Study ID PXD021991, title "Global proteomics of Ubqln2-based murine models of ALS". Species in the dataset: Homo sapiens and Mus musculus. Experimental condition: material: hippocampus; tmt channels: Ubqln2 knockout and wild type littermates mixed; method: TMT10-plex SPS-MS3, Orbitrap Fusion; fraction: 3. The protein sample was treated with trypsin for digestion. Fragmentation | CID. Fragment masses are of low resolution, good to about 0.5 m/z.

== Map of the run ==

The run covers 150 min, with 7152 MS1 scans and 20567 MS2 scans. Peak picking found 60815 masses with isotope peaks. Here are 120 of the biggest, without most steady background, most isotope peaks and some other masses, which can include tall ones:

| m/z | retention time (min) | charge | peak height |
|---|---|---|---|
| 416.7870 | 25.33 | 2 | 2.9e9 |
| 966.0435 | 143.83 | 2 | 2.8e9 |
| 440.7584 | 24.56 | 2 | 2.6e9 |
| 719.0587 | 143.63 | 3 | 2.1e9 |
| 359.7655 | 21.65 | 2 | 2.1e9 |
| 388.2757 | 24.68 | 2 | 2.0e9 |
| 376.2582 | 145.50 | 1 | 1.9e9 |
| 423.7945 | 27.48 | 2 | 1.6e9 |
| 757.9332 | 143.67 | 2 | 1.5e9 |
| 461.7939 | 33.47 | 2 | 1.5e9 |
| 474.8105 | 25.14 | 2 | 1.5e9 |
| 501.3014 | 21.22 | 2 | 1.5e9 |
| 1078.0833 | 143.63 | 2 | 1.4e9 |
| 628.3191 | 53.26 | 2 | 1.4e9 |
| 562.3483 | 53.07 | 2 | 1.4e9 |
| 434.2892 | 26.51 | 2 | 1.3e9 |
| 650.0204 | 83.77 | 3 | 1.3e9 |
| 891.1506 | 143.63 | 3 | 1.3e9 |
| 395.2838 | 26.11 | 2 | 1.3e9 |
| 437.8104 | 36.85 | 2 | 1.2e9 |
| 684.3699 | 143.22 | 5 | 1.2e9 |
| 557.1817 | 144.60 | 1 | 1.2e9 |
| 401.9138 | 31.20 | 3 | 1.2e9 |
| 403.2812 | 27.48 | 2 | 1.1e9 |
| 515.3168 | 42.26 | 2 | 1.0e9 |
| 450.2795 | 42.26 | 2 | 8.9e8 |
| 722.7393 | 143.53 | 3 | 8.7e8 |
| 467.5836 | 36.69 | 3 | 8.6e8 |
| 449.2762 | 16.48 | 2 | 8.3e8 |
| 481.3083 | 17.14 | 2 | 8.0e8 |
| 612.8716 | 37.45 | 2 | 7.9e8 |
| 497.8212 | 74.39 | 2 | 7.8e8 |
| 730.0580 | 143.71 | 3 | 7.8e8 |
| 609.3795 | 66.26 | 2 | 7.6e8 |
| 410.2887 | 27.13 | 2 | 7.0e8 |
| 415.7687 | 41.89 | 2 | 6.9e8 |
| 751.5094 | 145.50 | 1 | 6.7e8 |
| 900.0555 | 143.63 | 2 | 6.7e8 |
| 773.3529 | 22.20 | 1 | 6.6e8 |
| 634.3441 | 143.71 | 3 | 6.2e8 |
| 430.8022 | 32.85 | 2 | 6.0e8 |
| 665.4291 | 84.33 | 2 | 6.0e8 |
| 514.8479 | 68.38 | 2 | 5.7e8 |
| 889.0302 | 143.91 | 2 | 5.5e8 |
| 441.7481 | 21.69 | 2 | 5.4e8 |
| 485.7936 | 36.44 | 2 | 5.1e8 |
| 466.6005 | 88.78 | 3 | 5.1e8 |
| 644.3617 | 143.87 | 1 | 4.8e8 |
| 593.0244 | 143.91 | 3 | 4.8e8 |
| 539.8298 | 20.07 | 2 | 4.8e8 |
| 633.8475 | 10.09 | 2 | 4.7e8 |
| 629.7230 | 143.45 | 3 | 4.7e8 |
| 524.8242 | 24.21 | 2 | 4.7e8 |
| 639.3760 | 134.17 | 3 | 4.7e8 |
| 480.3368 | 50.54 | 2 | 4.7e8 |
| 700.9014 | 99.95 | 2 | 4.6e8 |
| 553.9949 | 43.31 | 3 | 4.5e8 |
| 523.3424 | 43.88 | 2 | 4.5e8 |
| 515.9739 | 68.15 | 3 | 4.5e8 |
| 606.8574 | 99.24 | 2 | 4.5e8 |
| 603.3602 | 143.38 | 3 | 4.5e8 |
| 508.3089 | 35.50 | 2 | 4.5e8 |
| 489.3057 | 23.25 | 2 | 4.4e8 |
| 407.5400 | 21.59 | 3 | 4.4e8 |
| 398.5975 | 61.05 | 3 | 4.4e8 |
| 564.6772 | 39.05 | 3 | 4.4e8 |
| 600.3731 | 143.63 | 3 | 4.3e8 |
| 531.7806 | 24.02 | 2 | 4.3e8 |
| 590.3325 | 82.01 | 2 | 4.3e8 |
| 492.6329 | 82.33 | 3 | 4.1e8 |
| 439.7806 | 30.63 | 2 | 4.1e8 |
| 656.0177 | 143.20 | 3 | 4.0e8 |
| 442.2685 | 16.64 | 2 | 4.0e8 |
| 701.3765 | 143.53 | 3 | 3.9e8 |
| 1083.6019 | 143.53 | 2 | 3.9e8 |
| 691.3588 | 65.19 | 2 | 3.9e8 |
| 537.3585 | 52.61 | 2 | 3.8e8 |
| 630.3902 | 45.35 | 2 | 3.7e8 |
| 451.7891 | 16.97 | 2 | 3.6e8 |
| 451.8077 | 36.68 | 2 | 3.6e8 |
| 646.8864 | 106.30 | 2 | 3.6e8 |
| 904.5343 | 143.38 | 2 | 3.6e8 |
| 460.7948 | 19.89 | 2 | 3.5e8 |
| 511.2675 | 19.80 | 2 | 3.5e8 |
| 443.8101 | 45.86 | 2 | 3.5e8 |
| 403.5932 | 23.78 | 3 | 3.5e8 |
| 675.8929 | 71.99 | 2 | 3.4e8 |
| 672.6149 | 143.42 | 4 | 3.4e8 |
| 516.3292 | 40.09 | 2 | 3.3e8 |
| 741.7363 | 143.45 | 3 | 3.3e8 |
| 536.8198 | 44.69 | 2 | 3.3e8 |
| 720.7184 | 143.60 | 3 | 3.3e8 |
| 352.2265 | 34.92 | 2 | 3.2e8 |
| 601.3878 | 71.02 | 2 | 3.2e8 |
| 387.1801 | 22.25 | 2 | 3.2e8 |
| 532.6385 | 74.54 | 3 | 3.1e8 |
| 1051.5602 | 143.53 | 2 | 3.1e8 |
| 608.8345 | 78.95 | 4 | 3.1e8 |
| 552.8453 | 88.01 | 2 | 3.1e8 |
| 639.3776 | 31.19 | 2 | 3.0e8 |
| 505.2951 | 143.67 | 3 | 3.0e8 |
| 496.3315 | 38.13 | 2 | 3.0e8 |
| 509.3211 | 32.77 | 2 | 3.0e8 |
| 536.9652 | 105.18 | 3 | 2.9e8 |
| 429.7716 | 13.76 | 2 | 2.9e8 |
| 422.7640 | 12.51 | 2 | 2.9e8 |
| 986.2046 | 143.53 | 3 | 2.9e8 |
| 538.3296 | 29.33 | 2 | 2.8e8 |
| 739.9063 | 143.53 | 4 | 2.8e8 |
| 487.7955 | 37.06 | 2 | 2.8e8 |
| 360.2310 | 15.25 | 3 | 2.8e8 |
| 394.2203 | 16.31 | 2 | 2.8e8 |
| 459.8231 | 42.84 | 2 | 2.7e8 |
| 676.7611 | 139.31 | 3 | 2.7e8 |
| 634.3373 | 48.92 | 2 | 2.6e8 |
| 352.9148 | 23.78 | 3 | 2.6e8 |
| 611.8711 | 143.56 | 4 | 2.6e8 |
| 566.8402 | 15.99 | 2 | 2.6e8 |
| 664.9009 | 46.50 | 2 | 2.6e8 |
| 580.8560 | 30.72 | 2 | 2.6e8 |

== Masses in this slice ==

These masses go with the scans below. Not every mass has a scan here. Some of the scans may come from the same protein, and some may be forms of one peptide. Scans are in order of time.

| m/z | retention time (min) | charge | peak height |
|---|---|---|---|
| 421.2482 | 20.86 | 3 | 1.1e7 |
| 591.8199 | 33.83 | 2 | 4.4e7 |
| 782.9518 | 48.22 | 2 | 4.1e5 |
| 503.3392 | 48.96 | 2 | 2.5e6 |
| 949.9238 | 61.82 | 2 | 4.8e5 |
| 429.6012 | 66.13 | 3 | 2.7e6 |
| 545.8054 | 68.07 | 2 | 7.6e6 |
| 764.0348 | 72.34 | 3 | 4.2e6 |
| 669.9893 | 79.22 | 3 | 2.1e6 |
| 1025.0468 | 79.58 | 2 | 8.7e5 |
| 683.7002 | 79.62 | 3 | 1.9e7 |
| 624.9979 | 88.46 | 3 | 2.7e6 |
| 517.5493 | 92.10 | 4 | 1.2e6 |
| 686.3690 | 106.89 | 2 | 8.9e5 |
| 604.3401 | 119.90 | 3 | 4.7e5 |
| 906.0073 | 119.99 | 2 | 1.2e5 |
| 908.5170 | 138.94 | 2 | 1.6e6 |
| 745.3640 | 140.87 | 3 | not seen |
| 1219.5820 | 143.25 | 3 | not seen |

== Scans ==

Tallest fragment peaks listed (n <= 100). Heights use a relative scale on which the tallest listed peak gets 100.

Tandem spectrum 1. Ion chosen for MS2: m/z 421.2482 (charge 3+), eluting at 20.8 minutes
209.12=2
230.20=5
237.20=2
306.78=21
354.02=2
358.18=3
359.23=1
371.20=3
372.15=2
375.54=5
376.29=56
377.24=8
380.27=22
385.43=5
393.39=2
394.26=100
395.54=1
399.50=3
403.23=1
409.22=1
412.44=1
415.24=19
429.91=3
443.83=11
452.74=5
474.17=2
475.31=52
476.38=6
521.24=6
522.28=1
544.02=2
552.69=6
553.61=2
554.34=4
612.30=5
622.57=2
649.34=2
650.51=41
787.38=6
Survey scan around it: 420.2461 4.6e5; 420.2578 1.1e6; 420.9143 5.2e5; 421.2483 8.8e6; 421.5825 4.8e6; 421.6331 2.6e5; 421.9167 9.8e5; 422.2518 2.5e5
Candidates, best first: no reliable match

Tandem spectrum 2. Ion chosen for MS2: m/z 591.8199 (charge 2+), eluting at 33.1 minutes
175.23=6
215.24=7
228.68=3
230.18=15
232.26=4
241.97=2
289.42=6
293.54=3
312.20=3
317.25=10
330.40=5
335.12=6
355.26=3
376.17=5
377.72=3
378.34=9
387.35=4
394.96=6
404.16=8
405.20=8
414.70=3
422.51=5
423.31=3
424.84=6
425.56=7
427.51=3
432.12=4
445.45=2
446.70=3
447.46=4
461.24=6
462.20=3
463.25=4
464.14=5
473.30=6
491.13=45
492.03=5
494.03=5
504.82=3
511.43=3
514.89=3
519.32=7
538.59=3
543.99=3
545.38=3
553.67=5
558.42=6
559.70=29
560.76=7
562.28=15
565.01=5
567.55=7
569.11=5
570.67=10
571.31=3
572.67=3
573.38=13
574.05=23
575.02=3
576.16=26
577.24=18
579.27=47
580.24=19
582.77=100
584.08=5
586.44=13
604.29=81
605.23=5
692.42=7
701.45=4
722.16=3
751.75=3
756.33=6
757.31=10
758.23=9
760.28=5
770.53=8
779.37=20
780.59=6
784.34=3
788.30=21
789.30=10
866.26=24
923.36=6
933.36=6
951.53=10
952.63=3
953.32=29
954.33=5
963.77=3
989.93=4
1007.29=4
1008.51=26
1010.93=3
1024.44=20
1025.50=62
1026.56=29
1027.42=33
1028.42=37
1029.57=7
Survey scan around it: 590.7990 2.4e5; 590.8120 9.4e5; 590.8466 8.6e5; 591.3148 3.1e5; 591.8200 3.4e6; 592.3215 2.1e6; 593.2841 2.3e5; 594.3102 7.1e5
Candidates, best first:
#1 (+229.16)-SSSLPSYGR (very high)
From: Dematin (Dmtn, Q9WV69)
Labelled peaks:
579.27,y5
779.37,y7
866.26,y8
317.25,b1
404.16,b2
491.13,b3
604.29,b4
701.45,b5
788.30,b6
951.53,b7
1008.51,b8
464.14,y4-H2O
562.28,y5-NH3
473.30,b3-H2O
933.36,b7-H2O
376.17,a2
463.25,a3
582.77,precursor-H2O 2+
492.03,b3 isotope
580.24,y5 isotope
605.23,b4 isotope
789.30,b6 isotope
952.63,b7 isotope

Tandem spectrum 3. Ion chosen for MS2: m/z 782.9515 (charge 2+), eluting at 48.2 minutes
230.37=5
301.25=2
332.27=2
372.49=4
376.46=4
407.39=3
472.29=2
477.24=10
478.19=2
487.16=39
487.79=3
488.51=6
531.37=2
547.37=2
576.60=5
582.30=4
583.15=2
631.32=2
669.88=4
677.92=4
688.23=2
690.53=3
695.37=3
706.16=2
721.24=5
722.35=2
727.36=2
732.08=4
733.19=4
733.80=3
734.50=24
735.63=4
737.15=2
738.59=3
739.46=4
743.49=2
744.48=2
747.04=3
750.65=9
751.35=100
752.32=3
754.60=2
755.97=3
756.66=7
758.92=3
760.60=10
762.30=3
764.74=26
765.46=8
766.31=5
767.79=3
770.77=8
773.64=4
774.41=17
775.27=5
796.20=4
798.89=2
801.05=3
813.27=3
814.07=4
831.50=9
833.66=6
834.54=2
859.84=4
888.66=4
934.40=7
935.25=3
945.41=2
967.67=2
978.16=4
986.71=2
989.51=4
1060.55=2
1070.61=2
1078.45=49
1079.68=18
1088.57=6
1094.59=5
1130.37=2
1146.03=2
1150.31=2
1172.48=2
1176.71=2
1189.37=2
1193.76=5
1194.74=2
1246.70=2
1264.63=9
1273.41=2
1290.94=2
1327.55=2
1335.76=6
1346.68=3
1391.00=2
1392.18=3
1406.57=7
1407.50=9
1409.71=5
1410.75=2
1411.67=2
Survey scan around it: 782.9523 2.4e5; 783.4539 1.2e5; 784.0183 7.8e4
Candidates, best first:
#1 (+229.16)-AADGSTVGTVTK(+229.16) (very high)
From: Smoothelin (Smtn, Q921U8)
Labelled peaks:
477.24,y2
734.50,y5
934.40,y7
1078.45,y9
1264.63,y11
301.25,b1
487.16,b3
831.50,b7
989.51,b9
1088.57,b10
813.27,b7-H2O
1070.61,b10-H2O
478.19,y2 isotope
735.63,y5 isotope
935.25,y7 isotope

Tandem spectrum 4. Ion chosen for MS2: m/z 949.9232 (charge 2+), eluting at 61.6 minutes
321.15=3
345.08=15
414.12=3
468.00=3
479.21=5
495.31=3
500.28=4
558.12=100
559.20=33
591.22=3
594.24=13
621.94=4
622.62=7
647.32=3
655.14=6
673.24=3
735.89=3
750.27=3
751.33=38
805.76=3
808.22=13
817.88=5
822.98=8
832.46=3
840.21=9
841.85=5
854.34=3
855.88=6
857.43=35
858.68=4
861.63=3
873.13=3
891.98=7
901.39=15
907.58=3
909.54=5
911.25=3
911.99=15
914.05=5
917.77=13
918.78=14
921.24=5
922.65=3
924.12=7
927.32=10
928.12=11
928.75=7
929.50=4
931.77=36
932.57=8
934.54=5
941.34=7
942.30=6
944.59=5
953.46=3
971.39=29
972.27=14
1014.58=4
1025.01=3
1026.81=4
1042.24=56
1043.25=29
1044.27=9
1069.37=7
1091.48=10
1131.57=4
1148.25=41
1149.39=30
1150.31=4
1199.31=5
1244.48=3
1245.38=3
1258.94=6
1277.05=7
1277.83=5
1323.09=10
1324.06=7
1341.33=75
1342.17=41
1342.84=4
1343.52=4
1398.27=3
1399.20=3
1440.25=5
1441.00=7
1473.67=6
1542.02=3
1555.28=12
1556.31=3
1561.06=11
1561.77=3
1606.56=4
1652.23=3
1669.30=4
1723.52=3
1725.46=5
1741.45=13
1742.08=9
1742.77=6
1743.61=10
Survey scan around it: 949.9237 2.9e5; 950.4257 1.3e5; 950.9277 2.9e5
Candidates, best first:
#1 (+229.16)-DNYEGYAPSDGYYR (very high)
From: Synaptic vesicle glycoprotein 2B (Sv2b, Q8BG39)
Labelled peaks:
558.12,y4
673.24,y5
857.43,y7
928.12,y8
1091.48,y9
1148.25,y10
345.08,b1
751.33,b4
808.22,b5
971.39,b6
1042.24,b7
1341.33,b10
655.14,y5-H2O
840.21,y7-NH3
911.25,y8-NH3
594.24,a3
559.20,y4 isotope
972.27,b6 isotope
1043.25,b7 isotope
1149.39,y10 isotope
1342.17,b10 isotope

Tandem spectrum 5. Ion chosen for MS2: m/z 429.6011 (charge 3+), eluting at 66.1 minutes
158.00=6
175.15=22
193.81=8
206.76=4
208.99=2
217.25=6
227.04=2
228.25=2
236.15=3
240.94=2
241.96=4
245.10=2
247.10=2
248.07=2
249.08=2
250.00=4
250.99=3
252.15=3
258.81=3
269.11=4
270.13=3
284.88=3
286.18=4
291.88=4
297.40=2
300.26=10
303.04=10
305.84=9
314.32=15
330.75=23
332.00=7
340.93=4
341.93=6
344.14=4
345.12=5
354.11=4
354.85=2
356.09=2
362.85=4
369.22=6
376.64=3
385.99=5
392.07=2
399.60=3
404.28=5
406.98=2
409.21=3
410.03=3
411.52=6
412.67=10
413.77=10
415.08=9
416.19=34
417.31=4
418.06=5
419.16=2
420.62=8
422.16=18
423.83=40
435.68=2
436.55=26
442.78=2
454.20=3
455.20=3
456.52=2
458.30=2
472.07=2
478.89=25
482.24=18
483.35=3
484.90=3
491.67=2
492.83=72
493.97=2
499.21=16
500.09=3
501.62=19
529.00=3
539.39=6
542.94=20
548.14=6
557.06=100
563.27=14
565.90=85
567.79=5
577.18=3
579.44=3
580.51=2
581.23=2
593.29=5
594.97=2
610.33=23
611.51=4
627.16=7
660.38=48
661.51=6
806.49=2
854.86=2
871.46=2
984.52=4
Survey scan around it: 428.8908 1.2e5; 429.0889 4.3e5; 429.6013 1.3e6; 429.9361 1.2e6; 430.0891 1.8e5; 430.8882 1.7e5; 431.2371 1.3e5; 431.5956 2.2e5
Candidates, best first:
#1 (+229.16)-RLQPFLQR (very high)
From: Large proline-rich protein BAG6 (Bag6, Q9Z1R2)
Labelled peaks:
175.15,y1
303.04,y2
416.19,y3
563.27,y4
660.38,y5
330.75,y5 2+
193.81,b1 2+
499.21,b2
314.32,b3 2+
871.46,b5
436.55,b5 2+
984.52,b6
492.83,b6 2+
557.06,b7 2+
482.24,b2-NH3
610.33,b3-NH3
423.83,precursor-H2O 3+
417.31,y3 isotope
483.35,b2-NH3 isotope
500.09,b2 isotope
611.51,b3-NH3 isotope
661.51,y5 isotope

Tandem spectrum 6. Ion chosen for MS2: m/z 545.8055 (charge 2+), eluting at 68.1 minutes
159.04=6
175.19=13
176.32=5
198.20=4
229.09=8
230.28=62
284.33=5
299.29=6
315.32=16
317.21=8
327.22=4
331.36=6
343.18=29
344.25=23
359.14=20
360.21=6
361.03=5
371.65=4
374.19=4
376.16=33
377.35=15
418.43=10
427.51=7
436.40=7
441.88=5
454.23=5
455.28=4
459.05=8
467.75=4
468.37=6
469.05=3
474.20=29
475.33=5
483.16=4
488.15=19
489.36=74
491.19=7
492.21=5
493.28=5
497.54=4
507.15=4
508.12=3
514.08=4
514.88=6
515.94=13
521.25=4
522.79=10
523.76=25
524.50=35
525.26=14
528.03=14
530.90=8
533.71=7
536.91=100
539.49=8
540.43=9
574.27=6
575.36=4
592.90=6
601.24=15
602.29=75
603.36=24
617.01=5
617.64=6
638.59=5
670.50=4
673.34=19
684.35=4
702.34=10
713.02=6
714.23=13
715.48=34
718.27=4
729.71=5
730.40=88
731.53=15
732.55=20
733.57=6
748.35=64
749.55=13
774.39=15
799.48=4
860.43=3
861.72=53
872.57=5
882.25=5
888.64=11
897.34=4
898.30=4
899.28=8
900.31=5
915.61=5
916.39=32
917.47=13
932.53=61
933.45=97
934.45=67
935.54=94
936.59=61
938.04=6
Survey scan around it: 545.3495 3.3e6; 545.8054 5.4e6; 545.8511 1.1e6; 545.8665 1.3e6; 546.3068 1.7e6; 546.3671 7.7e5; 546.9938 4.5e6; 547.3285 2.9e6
Candidates, best first: no peptide assigned

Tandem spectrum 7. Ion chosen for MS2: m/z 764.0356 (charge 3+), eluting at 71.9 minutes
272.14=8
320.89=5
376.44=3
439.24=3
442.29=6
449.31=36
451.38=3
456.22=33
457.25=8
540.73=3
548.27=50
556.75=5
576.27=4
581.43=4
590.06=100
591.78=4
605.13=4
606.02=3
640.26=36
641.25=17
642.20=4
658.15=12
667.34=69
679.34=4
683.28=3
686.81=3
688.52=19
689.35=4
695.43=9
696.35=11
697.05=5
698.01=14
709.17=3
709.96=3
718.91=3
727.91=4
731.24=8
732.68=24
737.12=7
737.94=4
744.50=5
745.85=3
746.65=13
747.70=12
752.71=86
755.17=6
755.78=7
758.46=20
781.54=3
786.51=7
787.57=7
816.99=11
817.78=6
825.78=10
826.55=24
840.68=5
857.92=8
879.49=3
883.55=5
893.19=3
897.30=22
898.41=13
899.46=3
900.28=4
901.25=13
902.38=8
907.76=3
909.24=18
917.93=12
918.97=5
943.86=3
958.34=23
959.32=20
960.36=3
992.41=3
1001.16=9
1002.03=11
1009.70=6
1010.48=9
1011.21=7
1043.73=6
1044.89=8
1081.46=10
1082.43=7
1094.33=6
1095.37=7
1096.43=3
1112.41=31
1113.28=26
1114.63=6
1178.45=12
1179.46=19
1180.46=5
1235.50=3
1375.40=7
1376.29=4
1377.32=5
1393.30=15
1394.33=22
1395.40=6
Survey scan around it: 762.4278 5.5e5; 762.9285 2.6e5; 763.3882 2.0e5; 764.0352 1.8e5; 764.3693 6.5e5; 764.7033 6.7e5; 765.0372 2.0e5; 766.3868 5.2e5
Candidates, best first:
#1 (+229.16)-GWGQQDGPGPPSPC(+57.02)PSPSPR (very high)
From: Capping protein, Arp2/3 and myosin-I linker protein 2 (Carmil2, Q3V3V9)
Labelled peaks:
272.14,y2
456.22,y4
640.26,y6
897.30,y8
449.31,y8 2+
1081.46,y10
1178.45,y11
590.06,y11 2+
1235.50,y12
695.43,y14 2+
752.71,y15 2+
658.15,b4
901.25,b6
958.34,b7
1112.41,b9
745.85,b13 2+
825.78,b14 2+
917.93,b16 2+
1095.37,b9-NH3
688.52,b12-H2O 2+
816.99,y16 2+ or b14-H2O 2+
457.25,y4 isotope
898.41,y8 isotope
902.38,b6 isotope
1082.43,y10 isotope
1096.43,b9-NH3 isotope
1113.28,b9 isotope

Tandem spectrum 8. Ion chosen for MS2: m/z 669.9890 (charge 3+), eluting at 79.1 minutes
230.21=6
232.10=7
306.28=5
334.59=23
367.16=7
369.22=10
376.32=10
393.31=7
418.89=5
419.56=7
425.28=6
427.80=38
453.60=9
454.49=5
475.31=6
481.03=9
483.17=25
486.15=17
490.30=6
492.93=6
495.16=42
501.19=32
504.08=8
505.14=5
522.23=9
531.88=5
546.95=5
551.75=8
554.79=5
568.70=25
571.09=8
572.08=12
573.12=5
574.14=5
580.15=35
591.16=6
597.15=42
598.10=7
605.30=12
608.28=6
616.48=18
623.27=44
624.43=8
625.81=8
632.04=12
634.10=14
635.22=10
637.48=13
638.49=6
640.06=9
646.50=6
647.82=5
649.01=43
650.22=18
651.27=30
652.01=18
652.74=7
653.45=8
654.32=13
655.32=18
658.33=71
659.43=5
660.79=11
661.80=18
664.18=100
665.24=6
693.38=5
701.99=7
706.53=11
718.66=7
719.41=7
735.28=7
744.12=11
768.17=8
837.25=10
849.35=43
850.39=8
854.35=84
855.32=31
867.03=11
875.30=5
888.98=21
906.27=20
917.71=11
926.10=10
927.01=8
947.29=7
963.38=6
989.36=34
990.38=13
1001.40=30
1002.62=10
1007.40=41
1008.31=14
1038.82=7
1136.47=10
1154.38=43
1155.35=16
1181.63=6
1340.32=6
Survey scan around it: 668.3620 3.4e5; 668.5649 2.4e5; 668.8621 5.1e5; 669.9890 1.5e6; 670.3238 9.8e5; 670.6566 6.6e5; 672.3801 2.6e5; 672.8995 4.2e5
Candidates, best first:
#1 (+229.16)-YETPEGTFWANNHGR (very high)
From: Protein phosphatase 1 regulatory subunit 3F (Ppp1r3f, Q9JIG4)
Labelled peaks:
232.10,y2
369.22,y3
483.17,y4
597.15,y5
854.35,y7
427.80,y7 2+
1001.40,y8
501.19,y8 2+
551.75,y9 2+
580.15,y10 2+
693.38,y12 2+
744.12,y13 2+
393.31,b1
522.23,b2
623.27,b3
849.35,b5
906.27,b6
1007.40,b7
1154.38,b8
706.53,b10 2+
888.98,b13 2+
917.71,b14 2+
651.27,y6-NH3
605.30,b3-H2O
989.36,b7-H2O
495.16,b7-H2O 2+
1136.47,b8-H2O
568.70,b8-H2O 2+
661.80,b9-H2O 2+
334.59,y6 2+ or y8 3+
504.08,b7 2+ or b2-H2O
664.18,precursor-H2O 3+
598.10,y5 isotope
624.43,b3 isotope
850.39,b5 isotope
855.32,y7 isotope
990.38,b7-H2O isotope
1008.31,b7 isotope
1155.35,b8 isotope

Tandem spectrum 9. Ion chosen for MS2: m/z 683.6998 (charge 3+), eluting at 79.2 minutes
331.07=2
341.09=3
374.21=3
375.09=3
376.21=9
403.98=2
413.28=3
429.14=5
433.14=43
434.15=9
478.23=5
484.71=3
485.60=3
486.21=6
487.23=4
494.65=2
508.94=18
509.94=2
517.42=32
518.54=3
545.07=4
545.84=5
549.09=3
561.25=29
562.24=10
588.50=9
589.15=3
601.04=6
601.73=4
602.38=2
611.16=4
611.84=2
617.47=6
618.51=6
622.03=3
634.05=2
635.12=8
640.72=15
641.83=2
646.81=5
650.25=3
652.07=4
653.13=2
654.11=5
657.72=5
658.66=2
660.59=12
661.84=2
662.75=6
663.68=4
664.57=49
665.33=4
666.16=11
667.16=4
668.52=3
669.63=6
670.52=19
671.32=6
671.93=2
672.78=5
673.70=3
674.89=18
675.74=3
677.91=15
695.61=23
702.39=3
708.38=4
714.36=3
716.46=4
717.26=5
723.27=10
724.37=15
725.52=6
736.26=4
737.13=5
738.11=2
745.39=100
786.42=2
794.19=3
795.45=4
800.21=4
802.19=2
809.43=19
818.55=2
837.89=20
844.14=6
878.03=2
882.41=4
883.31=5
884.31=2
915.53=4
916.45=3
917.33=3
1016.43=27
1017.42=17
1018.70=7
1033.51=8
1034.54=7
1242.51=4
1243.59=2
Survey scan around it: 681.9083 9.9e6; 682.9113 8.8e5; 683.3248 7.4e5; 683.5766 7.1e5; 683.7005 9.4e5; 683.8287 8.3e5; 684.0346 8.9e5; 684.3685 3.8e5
Candidates, best first:
#1 (+229.16)-QQPTC(+57.02)ATPEFVQGK(+229.16) (very high)
From: Leucine-rich repeat and immunoglobulin-like domain-containing nogo receptor-interacting protein 1 (Lingo1, Q9D1T0)
Labelled peaks:
376.21,y1
433.14,y2
561.25,y3
1033.51,y7
517.42,y7 2+
486.21,b2
1016.43,b7
508.94,b7 2+
1242.51,b9
695.61,b10 2+
677.91,precursor-H2O 3+
434.15,y2 isotope
562.24,y3 isotope
1017.42,b7 isotope
1243.59,b9 isotope

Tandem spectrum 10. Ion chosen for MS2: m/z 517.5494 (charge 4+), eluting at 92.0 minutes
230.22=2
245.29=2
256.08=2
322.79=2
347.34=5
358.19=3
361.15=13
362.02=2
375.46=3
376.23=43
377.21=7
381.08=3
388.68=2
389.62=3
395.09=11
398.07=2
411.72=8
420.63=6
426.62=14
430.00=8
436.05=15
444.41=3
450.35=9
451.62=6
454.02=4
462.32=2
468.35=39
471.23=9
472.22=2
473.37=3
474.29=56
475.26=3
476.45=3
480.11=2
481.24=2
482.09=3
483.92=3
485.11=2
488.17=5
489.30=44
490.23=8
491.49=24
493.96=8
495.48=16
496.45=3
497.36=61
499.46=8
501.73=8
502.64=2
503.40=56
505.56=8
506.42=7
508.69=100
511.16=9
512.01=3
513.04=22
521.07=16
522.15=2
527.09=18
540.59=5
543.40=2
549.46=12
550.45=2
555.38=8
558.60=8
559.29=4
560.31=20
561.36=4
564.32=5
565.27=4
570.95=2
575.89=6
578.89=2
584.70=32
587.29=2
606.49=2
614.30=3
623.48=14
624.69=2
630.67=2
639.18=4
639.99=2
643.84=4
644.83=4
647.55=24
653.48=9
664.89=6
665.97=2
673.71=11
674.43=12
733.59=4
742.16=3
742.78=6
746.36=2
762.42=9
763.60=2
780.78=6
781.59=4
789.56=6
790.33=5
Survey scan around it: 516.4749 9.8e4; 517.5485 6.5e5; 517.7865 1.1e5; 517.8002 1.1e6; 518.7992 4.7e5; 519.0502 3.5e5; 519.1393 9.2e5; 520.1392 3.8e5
Candidates, best first:
#1 (+229.16)-QLIHTFQAHDSAIK(+229.16) (very high)
From: DmX-like protein 2 (Dmxl2, Q8BPN8)
Labelled peaks:
376.23,y1
489.30,y2
560.31,y3
762.42,y5
450.35,y6 2+
623.48,y9 2+
673.71,y10 2+
495.48,y11 3+
549.46,b7 2+
584.70,b8 2+
653.48,b9 2+
436.05,b9 3+
474.29,b10 3+
503.40,b11 3+
361.15,b4 2+ or y8-H2O 3+
471.23,b2 or y2-H2O
513.04,precursor-H2O 4+
377.21,y1 isotope
490.23,y2 isotope
561.36,y3 isotope
763.60,y5 isotope

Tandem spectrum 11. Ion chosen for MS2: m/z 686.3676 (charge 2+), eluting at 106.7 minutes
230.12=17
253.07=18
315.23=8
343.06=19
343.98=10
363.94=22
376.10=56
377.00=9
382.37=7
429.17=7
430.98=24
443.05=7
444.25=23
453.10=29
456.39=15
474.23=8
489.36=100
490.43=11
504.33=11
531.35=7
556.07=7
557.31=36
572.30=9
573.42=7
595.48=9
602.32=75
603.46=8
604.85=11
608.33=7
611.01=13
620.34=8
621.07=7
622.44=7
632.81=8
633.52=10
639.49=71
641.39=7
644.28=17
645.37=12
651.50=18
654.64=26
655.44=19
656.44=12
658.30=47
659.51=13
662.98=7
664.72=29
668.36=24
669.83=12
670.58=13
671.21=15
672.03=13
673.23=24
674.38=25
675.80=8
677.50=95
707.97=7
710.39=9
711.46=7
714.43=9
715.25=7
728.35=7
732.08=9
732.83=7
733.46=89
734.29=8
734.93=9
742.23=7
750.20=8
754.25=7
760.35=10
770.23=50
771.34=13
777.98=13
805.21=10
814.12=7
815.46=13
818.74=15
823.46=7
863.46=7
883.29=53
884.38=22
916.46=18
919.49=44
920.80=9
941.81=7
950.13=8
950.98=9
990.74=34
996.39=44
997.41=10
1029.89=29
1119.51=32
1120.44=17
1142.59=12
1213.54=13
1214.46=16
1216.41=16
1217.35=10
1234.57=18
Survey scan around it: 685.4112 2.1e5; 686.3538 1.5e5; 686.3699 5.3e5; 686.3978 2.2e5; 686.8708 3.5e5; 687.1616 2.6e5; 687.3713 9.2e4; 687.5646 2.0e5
Candidates, best first:
#1 HDEAWMILK(+229.16) (very high)
From: Synaptic vesicle glycoprotein 2B (Sv2b, Q8BG39) (or a close relative)
Labelled peaks:
376.10,y1
489.36,y2
602.32,y3
733.46,y4
919.49,y5
1119.51,y7
1234.57,y8
253.07,b2
453.10,b4
770.23,b6
883.29,b7
996.39,b8
742.23,a6
677.50,precursor-H2O 2+
377.00,y1 isotope
490.43,y2 isotope
603.46,y3 isotope
734.29,y4 isotope
771.34,b6 isotope
884.38,b7 isotope
997.41,b8 isotope
1120.44,y7 isotope

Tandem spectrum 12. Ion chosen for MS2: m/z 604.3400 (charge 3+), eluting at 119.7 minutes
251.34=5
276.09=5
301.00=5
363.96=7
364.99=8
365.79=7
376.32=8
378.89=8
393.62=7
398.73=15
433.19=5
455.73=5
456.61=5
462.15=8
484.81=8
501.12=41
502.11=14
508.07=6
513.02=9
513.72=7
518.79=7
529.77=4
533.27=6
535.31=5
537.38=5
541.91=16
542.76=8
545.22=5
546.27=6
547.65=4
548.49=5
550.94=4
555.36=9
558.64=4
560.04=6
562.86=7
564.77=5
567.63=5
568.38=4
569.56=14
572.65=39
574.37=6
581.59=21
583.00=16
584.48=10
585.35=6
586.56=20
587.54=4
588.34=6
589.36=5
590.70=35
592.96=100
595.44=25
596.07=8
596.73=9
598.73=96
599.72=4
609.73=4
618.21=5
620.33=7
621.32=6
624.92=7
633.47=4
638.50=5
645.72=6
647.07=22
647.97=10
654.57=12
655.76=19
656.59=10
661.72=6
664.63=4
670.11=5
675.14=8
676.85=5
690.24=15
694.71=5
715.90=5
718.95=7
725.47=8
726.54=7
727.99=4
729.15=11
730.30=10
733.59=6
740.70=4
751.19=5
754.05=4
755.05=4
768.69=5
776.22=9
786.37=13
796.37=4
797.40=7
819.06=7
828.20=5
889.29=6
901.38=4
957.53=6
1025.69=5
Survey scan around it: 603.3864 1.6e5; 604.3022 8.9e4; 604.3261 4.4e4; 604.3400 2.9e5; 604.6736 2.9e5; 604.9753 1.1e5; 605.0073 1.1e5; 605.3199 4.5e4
Candidates, best first:
#1 (+229.16)-ILVVAANDGPMPQTR (very high)
From: Elongation factor Tu, mitochondrial (Tufm, Q8BFR5)
Labelled peaks:
276.09,y2
501.12,y4
729.15,y6
786.37,y7
901.38,y8
555.36,b3
654.57,b4
725.47,b5
1025.69,b8
541.91,b9 2+
590.70,b10 2+
655.76,b11 2+
581.59,b10-H2O 2+
647.07,b11-H2O 2+
598.73,precursor-H2O 3+
502.11,y4 isotope

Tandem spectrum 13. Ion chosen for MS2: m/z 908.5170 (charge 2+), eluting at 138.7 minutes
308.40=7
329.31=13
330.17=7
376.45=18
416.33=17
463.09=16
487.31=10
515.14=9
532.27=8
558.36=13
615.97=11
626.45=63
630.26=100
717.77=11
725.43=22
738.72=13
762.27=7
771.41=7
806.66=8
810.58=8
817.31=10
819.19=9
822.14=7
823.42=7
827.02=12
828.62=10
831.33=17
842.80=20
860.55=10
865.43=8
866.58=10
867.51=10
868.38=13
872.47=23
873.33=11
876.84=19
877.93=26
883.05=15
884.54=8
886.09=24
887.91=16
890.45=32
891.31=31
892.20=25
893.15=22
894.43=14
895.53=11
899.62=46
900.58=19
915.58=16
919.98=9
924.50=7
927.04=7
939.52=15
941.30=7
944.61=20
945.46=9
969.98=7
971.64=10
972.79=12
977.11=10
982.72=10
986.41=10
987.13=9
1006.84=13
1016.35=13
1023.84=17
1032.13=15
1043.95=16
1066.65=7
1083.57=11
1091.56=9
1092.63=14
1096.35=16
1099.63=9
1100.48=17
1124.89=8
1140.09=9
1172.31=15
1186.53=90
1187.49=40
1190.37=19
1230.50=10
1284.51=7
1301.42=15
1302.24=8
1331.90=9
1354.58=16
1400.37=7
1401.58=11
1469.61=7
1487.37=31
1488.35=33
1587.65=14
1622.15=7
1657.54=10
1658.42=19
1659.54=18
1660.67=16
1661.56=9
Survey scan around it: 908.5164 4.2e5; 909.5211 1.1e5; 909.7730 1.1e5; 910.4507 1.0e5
Candidates, best first:
#1 (+229.16)-VSVDSNLFVYSK(+229.16) (very high)
From: DmX-like protein 2 (Dmxl2, Q8BPN8)
Labelled peaks:
376.45,y1
463.09,y2
626.45,y3
725.43,y4
872.47,y5
1099.63,y7
1186.53,y8
1487.37,y11
329.31,b1
416.33,b2
515.14,b3
630.26,b4
831.33,b6
944.61,b7
1091.56,b8
1284.51,y9-NH3
1469.61,y11-H2O
487.31,a3
899.62,precursor-H2O 2+
873.33,y5 isotope
945.46,b7 isotope
1187.49,y8 isotope
1488.35,y11 isotope

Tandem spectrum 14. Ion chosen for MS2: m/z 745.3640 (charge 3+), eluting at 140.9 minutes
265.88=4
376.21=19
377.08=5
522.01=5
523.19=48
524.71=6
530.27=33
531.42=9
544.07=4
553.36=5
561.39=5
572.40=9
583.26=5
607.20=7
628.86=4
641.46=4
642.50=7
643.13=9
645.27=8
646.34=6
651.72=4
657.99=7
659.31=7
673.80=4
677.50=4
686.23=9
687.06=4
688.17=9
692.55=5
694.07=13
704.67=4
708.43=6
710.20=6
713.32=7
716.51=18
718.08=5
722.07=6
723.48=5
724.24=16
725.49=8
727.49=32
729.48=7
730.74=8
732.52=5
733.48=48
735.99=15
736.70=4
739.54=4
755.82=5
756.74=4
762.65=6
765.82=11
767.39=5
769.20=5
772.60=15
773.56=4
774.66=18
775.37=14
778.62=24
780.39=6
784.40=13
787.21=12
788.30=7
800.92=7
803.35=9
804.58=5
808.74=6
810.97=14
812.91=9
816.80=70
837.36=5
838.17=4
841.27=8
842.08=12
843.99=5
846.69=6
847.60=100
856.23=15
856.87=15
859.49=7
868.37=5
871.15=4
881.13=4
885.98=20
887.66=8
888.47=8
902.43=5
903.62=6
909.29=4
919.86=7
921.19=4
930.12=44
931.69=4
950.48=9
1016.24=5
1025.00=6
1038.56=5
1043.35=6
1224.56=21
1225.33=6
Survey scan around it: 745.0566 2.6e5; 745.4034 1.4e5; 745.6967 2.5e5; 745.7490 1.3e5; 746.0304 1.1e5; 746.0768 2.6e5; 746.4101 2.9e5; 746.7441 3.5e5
Candidates, best first:
#1 (+229.16)-C(+57.02)YFEDVTSTDTYFK(+229.16) (high)
From: Synaptic vesicle glycoprotein 2B (Sv2b, Q8BG39)
Labelled peaks:
376.21,y1
523.19,y2
686.23,y3
787.21,y4
902.43,y5
841.27,y12 2+
1043.35,b6
724.24,b10 2+
774.66,b11 2+
856.87,b12 2+
930.12,b13 2+
765.82,b11-H2O 2+
847.60,b12-H2O 2+
377.08,y1 isotope
687.06,y3 isotope
788.30,y4 isotope

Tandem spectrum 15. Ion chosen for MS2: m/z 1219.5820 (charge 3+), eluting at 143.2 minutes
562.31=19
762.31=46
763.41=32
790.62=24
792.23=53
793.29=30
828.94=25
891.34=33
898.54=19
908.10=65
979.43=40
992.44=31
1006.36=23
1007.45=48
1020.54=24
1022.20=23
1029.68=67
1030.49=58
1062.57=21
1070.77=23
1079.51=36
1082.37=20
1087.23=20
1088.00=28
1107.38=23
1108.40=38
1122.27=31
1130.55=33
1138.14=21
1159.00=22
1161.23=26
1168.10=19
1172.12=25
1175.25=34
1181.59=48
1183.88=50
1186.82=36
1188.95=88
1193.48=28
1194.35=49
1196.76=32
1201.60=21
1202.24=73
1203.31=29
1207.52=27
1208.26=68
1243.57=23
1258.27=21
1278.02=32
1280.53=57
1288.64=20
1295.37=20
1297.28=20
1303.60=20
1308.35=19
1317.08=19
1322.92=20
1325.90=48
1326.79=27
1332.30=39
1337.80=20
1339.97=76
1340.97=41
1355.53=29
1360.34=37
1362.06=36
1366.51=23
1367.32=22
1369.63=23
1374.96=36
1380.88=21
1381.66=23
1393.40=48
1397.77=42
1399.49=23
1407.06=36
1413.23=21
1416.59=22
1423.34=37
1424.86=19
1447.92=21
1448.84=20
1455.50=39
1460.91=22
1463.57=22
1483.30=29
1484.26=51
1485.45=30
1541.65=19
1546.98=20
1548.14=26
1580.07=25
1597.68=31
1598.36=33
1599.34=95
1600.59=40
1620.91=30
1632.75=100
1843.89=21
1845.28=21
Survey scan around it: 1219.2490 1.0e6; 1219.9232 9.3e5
Candidates, best first:
#1 (+229.16)-QTSTDPFTTSSTDPFSASSNSSNTSVETWK(+229.16) at M+1 (moderate)
#2 (+229.16)-QTSTDPFTTSSTDPFSASSN(+0.98)SSNTSVETWK(+229.16) (very low)
From: Epidermal growth factor receptor substrate 15 (Eps15, P42567)
Labelled peaks (first sequence):
562.31,y2
792.23,y4
891.34,y5
1079.51,y7
1193.48,y8
1280.53,y9
1029.68,y17 2+
1087.23,y18 2+
1325.90,y23 2+
1399.49,y24 2+
1447.92,y25 2+
1599.34,y28 2+
762.31,b5
1006.36,b7
1107.38,b8
1208.26,b9
1295.37,b10
1088.00,b19 2+
1188.95,b21 2+
1339.97,b24 2+
1463.57,y11-H2O
1020.54,y17-H2O 2+
793.29,y4 isotope

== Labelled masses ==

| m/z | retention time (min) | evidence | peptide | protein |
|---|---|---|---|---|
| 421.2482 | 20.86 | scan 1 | unlabelled | - |
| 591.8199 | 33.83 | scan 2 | (+229.16)-SSSLPSYGR | Dmtn |
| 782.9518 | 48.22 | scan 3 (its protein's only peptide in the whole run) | (+229.16)-AADGSTVGTVTK(+229.16) | Smtn (rests on one peptide) |
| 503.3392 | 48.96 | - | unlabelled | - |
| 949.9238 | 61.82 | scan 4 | (+229.16)-DNYEGYAPSDGYYR | Sv2b |
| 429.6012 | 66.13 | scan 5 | (+229.16)-RLQPFLQR | Bag6 |
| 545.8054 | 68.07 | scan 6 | unlabelled | - |
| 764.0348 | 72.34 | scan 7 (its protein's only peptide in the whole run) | (+229.16)-GWGQQDGPGPPSPC(+57.02)PSPSPR | Carmil2 (rests on one peptide) |
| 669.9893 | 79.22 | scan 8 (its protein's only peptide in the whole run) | (+229.16)-YETPEGTFWANNHGR | Ppp1r3f (rests on one peptide) |
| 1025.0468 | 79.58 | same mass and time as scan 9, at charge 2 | (+229.16)-QQPTC(+57.02)ATPEFVQGK(+229.16) | Lingo1 |
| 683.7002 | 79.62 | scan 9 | (+229.16)-QQPTC(+57.02)ATPEFVQGK(+229.16) | Lingo1 |
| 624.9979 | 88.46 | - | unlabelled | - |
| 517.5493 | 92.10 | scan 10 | (+229.16)-QLIHTFQAHDSAIK(+229.16) | Dmxl2 |
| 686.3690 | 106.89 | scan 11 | HDEAWMILK(+229.16) | Sv2b (or a close relative) |
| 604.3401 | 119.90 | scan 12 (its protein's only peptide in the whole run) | (+229.16)-ILVVAANDGPMPQTR | Tufm (rests on one peptide) |
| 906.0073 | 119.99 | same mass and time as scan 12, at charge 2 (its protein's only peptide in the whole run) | (+229.16)-ILVVAANDGPMPQTR | Tufm (rests on one peptide) |
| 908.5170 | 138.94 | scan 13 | (+229.16)-VSVDSNLFVYSK(+229.16) | Dmxl2 |
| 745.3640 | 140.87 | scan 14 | (+229.16)-C(+57.02)YFEDVTSTDTYFK(+229.16) | Sv2b |
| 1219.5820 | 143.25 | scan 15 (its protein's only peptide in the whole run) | (+229.16)-QTSTDPFTTSSTDPFSASSNSSNTSVETWK(+229.16) at M+1 (uncertain) | Eps15 (rests on one peptide) |

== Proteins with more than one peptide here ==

- Scans 4, 11 and 14: 3 peptides of Synaptic vesicle glycoprotein 2B (Sv2b, Q8BG39). These scans cover residues 8-21, 310-318 and 477-490 of its 683 residues. 1 of the peptides could also come from a close relative.
- Scans 10 and 13: 2 peptides of DmX-like protein 2 (Dmxl2, Q8BPN8). These scans cover residues 1140-1151 and 2929-2942 of its 3032 residues.